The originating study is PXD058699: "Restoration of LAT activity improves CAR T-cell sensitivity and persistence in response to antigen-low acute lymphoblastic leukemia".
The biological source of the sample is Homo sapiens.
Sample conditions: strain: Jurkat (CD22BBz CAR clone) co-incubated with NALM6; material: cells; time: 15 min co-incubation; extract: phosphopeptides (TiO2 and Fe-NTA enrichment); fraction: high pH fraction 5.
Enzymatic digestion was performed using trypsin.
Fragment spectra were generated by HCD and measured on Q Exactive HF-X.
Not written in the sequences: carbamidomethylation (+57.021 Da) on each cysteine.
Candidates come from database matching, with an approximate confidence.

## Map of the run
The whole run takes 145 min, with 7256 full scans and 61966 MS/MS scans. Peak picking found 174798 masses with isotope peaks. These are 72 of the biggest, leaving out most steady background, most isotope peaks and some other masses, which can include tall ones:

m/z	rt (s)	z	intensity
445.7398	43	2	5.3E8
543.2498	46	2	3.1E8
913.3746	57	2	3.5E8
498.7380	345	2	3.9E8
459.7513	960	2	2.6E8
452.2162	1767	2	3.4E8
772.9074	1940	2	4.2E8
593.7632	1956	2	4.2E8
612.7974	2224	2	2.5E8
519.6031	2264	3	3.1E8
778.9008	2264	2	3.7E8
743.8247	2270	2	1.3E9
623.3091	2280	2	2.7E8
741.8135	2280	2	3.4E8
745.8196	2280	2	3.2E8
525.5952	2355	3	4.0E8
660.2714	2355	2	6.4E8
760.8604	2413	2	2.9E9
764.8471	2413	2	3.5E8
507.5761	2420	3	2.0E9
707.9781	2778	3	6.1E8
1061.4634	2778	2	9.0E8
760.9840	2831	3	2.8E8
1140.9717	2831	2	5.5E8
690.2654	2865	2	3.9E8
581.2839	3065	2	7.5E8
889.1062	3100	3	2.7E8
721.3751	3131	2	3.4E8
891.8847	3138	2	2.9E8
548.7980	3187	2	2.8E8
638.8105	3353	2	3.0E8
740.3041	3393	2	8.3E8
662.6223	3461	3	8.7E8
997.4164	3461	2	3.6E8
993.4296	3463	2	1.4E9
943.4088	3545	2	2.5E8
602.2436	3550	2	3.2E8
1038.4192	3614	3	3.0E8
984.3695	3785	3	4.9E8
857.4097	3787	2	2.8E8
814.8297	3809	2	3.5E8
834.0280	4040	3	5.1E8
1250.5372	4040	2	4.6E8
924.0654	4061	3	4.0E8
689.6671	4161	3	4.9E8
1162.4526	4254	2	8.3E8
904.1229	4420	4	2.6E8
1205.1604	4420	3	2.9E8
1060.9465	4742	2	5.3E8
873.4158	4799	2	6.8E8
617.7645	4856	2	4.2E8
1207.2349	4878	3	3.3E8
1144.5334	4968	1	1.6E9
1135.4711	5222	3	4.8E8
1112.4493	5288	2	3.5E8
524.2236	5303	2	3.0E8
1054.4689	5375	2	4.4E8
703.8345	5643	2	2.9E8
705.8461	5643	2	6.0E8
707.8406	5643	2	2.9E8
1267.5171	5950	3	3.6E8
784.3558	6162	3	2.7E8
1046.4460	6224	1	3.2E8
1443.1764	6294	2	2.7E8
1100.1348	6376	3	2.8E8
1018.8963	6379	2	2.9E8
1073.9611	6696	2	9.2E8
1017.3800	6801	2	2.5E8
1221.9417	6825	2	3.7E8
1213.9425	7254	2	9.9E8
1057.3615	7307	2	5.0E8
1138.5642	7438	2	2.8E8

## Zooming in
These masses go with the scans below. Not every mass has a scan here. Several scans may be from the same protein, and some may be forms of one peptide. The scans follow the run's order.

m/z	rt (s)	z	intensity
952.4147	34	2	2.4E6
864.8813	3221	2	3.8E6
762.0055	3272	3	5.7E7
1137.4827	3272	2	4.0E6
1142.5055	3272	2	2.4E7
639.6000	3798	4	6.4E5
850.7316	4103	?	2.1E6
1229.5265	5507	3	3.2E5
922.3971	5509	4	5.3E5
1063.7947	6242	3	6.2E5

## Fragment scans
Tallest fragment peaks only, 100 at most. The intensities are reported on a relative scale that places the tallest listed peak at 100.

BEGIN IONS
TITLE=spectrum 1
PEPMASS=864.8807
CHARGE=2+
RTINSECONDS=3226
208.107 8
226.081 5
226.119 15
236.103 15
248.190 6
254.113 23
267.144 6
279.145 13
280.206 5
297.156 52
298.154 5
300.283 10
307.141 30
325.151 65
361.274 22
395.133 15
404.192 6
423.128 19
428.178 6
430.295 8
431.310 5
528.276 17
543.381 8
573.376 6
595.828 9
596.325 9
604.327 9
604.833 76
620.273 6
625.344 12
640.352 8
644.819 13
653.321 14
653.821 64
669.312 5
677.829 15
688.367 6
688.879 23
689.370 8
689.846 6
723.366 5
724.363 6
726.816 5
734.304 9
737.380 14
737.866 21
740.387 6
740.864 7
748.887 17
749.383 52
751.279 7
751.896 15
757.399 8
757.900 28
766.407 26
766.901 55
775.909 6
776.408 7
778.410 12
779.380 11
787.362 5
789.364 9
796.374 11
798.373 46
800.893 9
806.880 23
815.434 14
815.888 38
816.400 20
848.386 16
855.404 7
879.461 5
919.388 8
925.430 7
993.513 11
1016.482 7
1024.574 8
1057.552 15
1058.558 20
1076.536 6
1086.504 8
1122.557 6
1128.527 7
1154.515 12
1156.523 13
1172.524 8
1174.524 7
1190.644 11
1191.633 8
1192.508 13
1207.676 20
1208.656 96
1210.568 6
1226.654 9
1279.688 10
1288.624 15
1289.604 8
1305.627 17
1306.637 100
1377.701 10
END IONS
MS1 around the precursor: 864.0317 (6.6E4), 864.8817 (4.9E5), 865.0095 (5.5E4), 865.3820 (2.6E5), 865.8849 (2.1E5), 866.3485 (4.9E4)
Leading candidate: SS[Phospho]PAPSENTHIS[Phospho]PLK[Label:2H(4)] (80%); S[Phospho]SPAPSENTHIS[Phospho]PLK[Label:2H(4)] (15%)
The fragments leave the site open.
Explained peaks, taking the likeliest candidate:
254.11 b3-H3PO4+
325.15 b4-H3PO4+
361.27 y3+
395.13 a4+
423.13 b4+
428.18 PSEN internal
430.30 y4-H3PO4+
528.28 y4+
543.38 y5-H3PO4+
604.83 y11-H3PO4++
640.35 y12-H3PO4++
644.82 y11-H2O++
653.82 y11++
688.88 y13-H3PO4++
737.87 y13++
778.41 y6+
815.89 precursor-H3PO4++
879.46 y7+
993.51 y8+
1024.57 y9-H3PO4+
1122.56 y9+
1208.66 y11-H3PO4+
1279.69 y12-H3PO4+
1288.62 y11-H2O+
1289.60 y11-NH3+
1306.64 y11+

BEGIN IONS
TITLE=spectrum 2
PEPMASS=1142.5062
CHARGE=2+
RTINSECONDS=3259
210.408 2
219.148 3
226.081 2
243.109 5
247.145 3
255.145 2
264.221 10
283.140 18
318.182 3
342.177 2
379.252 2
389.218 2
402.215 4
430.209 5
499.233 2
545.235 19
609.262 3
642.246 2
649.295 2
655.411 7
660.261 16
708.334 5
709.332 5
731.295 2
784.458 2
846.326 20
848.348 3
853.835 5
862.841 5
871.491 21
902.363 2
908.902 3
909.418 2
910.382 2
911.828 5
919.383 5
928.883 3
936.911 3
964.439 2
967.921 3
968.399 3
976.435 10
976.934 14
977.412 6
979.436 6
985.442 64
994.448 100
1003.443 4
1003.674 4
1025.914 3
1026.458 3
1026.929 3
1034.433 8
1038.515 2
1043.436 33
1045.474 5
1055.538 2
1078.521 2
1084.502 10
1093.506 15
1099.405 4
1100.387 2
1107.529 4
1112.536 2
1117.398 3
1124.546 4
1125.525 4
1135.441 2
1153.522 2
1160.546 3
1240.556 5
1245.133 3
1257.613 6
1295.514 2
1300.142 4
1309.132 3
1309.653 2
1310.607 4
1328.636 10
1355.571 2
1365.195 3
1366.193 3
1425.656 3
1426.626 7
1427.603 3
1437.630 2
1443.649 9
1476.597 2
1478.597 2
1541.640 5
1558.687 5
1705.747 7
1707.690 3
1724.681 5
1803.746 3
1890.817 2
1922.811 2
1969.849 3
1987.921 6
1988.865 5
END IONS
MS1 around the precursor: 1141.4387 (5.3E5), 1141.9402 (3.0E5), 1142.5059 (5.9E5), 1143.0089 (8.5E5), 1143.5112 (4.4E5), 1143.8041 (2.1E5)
Leading candidate: VVPGQFDDADSS[Phospho]DSENR[Label:13C(6)]DLK[Label:2H(4)] (90%); VVPGQFDDADS[Phospho]SDSENR[Label:13C(6)]DLK[Label:2H(4)] (10%)
The fragments leave the site open.
Explained peaks, taking the likeliest candidate:
264.22 y2+
283.14 PGQ internal
379.25 y3+
430.21 PGQF internal
545.24 PGQFD internal
655.41 y5+
660.26 PGQFDD internal
784.46 y6+
871.49 y7+
902.36 y15++
994.45 y18-H3PO4++
1026.46 b10-H2O+
1034.43 y18-H2O++
1043.44 y18++
1055.54 y9-H3PO4+
1093.51 precursor-H3PO4++
1153.52 y9+
1240.56 y10+
1257.61 y11-H3PO4+
1328.64 y12-H3PO4+
1355.57 y11+
1426.63 y12+
1443.65 y13-H3PO4+
1541.64 y13+
1558.69 y14-H3PO4+
1705.75 y15-H3PO4+
1803.75 y15+
1890.82 y17-H3PO4+
1922.81 b18-H3PO4+
1987.92 y18-H3PO4+

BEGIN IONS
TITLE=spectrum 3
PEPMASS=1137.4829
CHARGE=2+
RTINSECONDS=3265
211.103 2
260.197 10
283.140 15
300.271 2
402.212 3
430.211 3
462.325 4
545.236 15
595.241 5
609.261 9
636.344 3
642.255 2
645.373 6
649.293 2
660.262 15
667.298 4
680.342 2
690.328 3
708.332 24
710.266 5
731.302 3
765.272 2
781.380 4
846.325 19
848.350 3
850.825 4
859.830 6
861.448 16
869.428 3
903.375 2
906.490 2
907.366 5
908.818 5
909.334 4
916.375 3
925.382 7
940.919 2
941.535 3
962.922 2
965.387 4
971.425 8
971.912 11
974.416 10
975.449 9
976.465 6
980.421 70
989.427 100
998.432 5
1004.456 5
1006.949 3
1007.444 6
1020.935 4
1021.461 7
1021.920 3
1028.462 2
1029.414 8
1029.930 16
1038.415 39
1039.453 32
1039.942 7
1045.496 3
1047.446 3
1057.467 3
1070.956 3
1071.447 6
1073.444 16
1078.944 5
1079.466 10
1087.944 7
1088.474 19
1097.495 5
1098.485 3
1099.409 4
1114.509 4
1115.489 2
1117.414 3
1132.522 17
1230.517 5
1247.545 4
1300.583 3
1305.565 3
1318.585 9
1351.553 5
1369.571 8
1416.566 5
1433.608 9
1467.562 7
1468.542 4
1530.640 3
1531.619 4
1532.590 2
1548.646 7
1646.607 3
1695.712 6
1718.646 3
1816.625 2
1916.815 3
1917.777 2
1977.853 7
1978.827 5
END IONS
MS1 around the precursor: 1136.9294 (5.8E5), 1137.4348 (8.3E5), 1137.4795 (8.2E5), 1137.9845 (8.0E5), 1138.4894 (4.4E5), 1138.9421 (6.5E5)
Relative to scan 2, the neutral mass is about 10.05 Da lighter. Moved by the same mass: scan 2's y5+ to 645.37, y7+ to 861.45, y10+ to 1230.52, y12+ to 1416.57, y13+ to 1531.62.
Leading candidate: VVPGQFDDADSS[Phospho]DSENRDLK (70%); VVPGQFDDADS[Phospho]SDSENRDLK (25%)
The fragments leave the site open.
Explained peaks, taking the likeliest candidate:
260.20 y2+
283.14 PGQ internal
430.21 PGQF internal
545.24 PGQFD internal
645.37 y5+
660.26 PGQFDD internal
848.35 y15-H3PO4++
861.45 y7+
976.47 y8+
989.43 y18-H3PO4++
1029.41 y18-H2O++
1038.42 y18++
1045.50 y9-H3PO4+
1078.94 y19-H2O++
1087.94 y19++
1088.47 precursor-H3PO4++
1132.52 y10-H3PO4+
1230.52 y10+
1247.55 y11-H3PO4+
1318.59 y12-H3PO4+
1416.57 y12+
1433.61 y13-H3PO4+
1531.62 y13+
1548.65 y14-H3PO4+
1646.61 y14+
1695.71 y15-H3PO4+
1916.82 b18-H3PO4+
1977.85 y18-H3PO4+

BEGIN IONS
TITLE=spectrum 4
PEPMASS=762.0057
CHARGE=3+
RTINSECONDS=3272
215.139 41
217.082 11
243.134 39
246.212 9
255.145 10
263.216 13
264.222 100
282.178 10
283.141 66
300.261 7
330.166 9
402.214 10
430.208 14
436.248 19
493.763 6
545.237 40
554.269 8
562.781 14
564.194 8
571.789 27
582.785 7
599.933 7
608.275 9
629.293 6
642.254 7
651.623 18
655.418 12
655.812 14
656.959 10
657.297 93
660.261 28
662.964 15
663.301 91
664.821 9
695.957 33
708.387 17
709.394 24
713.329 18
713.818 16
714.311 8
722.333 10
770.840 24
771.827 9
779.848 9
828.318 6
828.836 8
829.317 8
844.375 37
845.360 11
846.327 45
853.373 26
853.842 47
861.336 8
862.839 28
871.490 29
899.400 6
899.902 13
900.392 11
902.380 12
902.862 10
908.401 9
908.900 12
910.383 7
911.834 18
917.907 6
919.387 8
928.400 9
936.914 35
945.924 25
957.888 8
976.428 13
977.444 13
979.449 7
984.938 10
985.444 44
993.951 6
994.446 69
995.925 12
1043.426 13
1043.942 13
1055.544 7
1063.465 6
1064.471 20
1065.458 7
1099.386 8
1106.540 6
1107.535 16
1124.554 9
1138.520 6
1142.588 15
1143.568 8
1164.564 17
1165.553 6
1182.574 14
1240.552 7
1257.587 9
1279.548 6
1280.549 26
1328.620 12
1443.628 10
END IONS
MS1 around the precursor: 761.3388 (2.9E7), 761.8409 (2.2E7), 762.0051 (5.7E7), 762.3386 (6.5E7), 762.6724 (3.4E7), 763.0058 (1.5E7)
The same neutral mass as scan 2, at another charge and at about the same time. Recurring here: scan 2's y2+, y5+, y7+, y10+, y15++ and y18++.
Leading candidate: VVPGQFDDADSS[Phospho]DSENR[Label:13C(6)]DLK[Label:2H(4)] (65%); VVPGQFDDADS[Phospho]SDSENR[Label:13C(6)]DLK[Label:2H(4)] (35%)
The fragments leave the site open.
Explained peaks, taking the likeliest candidate:
246.21 y2-H2O+
264.22 y2+
283.14 PGQ internal
430.21 PGQF internal
436.25 y7++
493.76 y8++
545.24 PGQFD internal
571.79 y10-H3PO4++
629.29 y11-H3PO4++
655.42 y5+
660.26 PGQFDD internal
664.82 y12-H3PO4++
695.96 y18+++
713.82 y12++
722.33 y13-H3PO4++
779.85 y14-H3PO4++
828.84 y14++
853.37 y15-H3PO4++
871.49 y7+
902.38 y15++
945.92 y17-H3PO4++
957.89 y16-NH3++
994.45 y18-H3PO4++
1043.43 y18++
1055.54 y9-H3PO4+
1142.59 y10-H3PO4+
1240.55 y10+
1257.59 y11-H3PO4+
1328.62 y12-H3PO4+

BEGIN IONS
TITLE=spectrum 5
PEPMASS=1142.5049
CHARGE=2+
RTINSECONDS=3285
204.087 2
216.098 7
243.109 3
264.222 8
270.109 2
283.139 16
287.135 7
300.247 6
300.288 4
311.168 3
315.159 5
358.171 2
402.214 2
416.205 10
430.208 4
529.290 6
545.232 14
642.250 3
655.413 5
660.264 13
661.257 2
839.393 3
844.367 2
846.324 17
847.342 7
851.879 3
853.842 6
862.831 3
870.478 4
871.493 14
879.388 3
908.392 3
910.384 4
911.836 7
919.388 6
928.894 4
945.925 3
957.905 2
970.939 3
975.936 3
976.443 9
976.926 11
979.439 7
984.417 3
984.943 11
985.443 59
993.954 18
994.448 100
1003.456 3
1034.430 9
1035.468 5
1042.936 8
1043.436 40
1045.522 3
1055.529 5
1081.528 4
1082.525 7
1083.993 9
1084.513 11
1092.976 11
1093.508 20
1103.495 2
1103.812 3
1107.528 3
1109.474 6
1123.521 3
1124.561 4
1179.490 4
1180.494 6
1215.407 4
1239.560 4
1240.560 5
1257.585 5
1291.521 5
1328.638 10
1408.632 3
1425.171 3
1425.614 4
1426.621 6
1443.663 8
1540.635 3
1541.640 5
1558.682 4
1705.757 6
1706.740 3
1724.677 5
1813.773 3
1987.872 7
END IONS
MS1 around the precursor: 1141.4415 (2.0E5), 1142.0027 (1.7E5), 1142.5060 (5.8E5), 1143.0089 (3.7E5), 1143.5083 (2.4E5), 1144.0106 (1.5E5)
Same precursor as scan 2 and at about the same time. The peaks in common include that scan's y2+, y5+, y7+, y10+, y12+, y13+ and y18++.
Leading candidate: VVPGQFDDADSS[Phospho]DSENR[Label:13C(6)]DLK[Label:2H(4)] (60%); VVPGQFDDADS[Phospho]SDSENR[Label:13C(6)]DLK[Label:2H(4)] (35%)
The fragments leave the site open.
Explained peaks, taking the likeliest candidate:
264.22 y2+
283.14 PGQ internal
430.21 PGQF internal
655.41 y5+
660.26 PGQFDD internal
871.49 y7+
945.93 y17-H3PO4++
994.45 y18-H3PO4++
1034.43 y18-H2O++
1043.44 y18++
1055.53 y9-H3PO4+
1092.98 y19++
1093.51 precursor-H3PO4++
1240.56 y10+
1257.59 y11-H3PO4+
1328.64 y12-H3PO4+
1426.62 y12+
1443.66 y13-H3PO4+
1541.64 y13+
1558.68 y14-H3PO4+
1705.76 y15-H3PO4+
1987.87 y18-H3PO4+

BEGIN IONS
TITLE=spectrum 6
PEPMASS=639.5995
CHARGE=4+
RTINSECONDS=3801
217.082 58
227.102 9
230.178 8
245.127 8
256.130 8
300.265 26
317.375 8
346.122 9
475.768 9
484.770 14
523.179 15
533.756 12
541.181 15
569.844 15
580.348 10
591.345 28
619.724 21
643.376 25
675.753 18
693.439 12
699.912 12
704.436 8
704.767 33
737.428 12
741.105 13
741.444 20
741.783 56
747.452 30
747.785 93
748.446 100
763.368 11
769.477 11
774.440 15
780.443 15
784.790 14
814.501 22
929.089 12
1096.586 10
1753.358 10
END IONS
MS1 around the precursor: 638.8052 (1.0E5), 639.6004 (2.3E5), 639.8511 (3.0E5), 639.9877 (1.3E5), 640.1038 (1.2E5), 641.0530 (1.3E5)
Leading candidate: SEESVS[Phospho]PK[Label:2H(4)]K[Label:2H(4)]PLFLQQPSELR[Label:13C(6)]R[Label:13C(6)] (65%); SEES[Phospho]VSPK[Label:2H(4)]K[Label:2H(4)]PLFLQQPSELR[Label:13C(6)]R[Label:13C(6)] (20%)
The fragments leave the site open.
Explained peaks, taking the likeliest candidate:
217.08 b2+
346.12 b3+
569.84 y9++
619.72 y15+++
643.38 y10++
699.91 y11++
737.43 y18+++
748.45 y12++
769.48 y6+
780.44 y19+++
814.50 y13++
929.09 y15++

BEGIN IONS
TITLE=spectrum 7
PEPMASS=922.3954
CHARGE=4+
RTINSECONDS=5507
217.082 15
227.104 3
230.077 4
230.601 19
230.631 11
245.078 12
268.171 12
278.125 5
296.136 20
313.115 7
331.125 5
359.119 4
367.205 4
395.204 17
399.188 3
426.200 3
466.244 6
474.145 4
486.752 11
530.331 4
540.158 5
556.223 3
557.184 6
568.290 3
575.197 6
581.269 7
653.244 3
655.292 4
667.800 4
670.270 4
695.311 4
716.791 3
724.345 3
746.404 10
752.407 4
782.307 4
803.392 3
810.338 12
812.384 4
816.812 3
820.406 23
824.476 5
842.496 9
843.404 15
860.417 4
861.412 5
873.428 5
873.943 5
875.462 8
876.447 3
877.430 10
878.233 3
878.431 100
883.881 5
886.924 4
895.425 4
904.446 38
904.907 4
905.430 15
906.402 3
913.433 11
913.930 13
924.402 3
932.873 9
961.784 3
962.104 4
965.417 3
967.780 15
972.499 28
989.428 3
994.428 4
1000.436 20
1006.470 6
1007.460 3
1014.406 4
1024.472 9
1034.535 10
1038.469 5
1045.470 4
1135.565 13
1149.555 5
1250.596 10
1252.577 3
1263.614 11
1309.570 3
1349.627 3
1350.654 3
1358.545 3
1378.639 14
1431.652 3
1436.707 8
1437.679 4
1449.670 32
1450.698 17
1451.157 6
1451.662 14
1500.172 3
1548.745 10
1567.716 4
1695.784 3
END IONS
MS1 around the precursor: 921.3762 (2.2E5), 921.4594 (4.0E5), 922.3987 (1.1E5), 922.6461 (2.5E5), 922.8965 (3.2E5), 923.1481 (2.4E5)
Leading candidate: DENDTIPSVDTSRS[Phospho]PCHQMSVDYPESEEILR (60%); DENDTIPS[Phospho]VDTSRSPCHQMSVDYPESEEILR (20%); DENDTIPSVDTS[Phospho]RSPCHQMSVDYPESEEILR (15%); DENDTIPSVDT[Phospho]SRSPCHQMSVDYPESEEILR (5%)
The fragments leave the site open.
Explained peaks, taking the likeliest candidate:
217.08 a2+
245.08 b2+
331.13 a3+
359.12 b3+
399.19 PSVD internal
474.15 b4+
486.75 y8++
530.33 y4+
557.18 b5-H2O+
568.29 y9++
575.20 b5+
670.27 b6-H2O+
746.40 y6+
875.46 y7+
972.50 y8+
1000.44 y25+++
1045.47 y17++
1135.57 y9+
1250.60 y10+
1309.57 y22-H3PO4++
1436.71 y12+
1451.16 y25-H3PO4++
1451.66 y25-H3PO4++ isotope
1500.17 y25++
1567.72 y13+
1695.78 y14+

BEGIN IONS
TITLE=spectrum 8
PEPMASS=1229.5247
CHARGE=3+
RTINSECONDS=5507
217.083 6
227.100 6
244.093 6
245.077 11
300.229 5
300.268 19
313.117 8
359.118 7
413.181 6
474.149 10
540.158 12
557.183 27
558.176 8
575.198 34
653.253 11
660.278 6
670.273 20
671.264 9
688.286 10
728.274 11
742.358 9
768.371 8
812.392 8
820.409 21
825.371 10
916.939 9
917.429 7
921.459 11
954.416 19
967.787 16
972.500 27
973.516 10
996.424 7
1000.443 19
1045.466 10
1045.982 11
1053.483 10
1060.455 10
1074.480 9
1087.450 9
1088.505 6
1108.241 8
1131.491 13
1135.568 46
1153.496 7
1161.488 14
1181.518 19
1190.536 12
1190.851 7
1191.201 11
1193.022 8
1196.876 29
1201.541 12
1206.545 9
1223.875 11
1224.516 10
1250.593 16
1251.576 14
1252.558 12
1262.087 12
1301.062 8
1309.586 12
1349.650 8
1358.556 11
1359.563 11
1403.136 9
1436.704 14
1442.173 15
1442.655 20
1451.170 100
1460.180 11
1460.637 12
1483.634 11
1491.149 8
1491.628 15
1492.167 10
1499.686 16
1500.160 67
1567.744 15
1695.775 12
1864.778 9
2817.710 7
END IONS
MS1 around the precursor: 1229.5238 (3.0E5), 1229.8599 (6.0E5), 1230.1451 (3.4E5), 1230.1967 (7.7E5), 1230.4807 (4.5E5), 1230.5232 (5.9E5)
Leading candidate: DENDTIPSVDTSRS[Phospho]PCHQMSVDYPESEEILR (80%); DENDTIPSVDTS[Phospho]RSPCHQMSVDYPESEEILR (15%)
The fragments leave the site open.
Explained peaks, taking the likeliest candidate:
217.08 a2+
244.09 EN internal
245.08 b2+
359.12 b3+
474.15 b4+
557.18 b5-H2O+
558.18 b5-NH3+
575.20 b5+
670.27 b6-H2O+
671.26 b6-NH3+
688.29 b6+
916.94 y15++
954.42 b9-NH3+
972.50 y8+
1045.47 y17++
1135.57 y9+
1196.88 precursor-H3PO4+++
1201.54 y20-H3PO4++
1250.59 y10+
1301.06 y21++
1309.59 y22-H3PO4++
1349.65 y11+
1358.56 y22++
1436.70 y12+
1451.17 y25-H3PO4++
1491.15 y25-H2O++
1491.63 y25-NH3++
1499.69 b14-H3PO4+
1500.16 y25++
1567.74 y13+
1695.78 y14+

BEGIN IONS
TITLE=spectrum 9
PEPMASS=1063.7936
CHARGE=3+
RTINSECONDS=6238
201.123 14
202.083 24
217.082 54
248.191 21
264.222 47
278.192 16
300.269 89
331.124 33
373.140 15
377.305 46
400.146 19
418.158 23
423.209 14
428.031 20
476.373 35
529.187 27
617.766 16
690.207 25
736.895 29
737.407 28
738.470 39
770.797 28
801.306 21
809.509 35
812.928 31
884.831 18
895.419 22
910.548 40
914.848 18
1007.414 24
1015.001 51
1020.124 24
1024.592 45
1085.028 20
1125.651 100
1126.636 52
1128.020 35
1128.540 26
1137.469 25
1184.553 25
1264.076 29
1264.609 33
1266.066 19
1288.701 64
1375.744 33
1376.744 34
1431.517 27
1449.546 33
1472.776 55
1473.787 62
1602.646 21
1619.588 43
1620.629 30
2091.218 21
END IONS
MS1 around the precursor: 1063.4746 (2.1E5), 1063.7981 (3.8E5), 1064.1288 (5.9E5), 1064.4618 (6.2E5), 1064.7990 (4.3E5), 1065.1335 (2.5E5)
Leading candidate: TDNSECISSHCGTTS[Phospho]PSYTNTAFDVLLK[Label:2H(4)] (55%); TDNSECIS[Phospho]SHCGTTSPSYTNTAFDVLLK[Label:2H(4)] (15%); TDNSECISS[Phospho]HCGTTSPSYTNTAFDVLLK[Label:2H(4)] (15%); TDNSECISSHCGTT[Phospho]SPSYTNTAFDVLLK[Label:2H(4)] (5%)
The fragments leave the site open.
Explained peaks, taking the likeliest candidate:
201.12 IS internal
202.08 NS internal
217.08 b2+
264.22 y2+
331.12 b3+
377.31 y3+
400.15 b4-H2O+
418.16 b4+
476.37 y4+
529.19 b5-H2O+
690.21 b6-NH3+
736.90 y13++
738.47 y6+
809.51 y7+
910.55 y8+
1024.59 y9+
1125.65 y10+
1288.70 y11+
1375.74 y12+
1376.74 y12+ isotope
1431.52 b13-H2O+
1449.55 b13+
1472.78 y13+
1473.79 y13+ isotope
1619.59 b15-H3PO4+

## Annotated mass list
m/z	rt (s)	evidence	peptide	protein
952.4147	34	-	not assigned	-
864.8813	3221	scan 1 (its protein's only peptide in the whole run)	SS[Phospho]PAPSENTHIS[Phospho]PLK[Label:2H(4)] (site uncertain)	HIVEP1 (rests on one peptide)
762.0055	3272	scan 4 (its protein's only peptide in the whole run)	VVPGQFDDADSS[Phospho]DSENR[Label:13C(6)]DLK[Label:2H(4)] (site uncertain)	RIOK1 (rests on one peptide)
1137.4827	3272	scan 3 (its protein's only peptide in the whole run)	VVPGQFDDADSS[Phospho]DSENRDLK (site uncertain)	RIOK1 (rests on one peptide)
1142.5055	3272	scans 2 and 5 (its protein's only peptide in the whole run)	VVPGQFDDADSS[Phospho]DSENR[Label:13C(6)]DLK[Label:2H(4)] (site uncertain)	RIOK1 (rests on one peptide)
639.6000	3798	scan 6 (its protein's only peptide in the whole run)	SEESVS[Phospho]PK[Label:2H(4)]K[Label:2H(4)]PLFLQQPSELR[Label:13C(6)]R[Label:13C(6)] (site uncertain)	HIVEP1 (rests on one peptide)
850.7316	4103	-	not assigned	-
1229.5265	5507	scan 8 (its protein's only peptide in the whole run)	DENDTIPSVDTSRS[Phospho]PCHQMSVDYPESEEILR (site uncertain)	HIVEP1 (rests on one peptide)
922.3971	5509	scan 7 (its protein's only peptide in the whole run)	DENDTIPSVDTSRS[Phospho]PCHQMSVDYPESEEILR (site uncertain)	HIVEP1 (rests on one peptide)
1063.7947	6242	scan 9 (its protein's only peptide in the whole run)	TDNSECISSHCGTTS[Phospho]PSYTNTAFDVLLK[Label:2H(4)] (site uncertain)	HIVEP1 (rests on one peptide)

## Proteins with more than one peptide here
- Scans 1, 6, 7, 8 and 9: 4 peptides of Zinc finger protein 40 (HIVEP1, P15822). These scans cover residues 125-145, 174-201, 1873-1887 and 2284-2314 of its 2718 residues.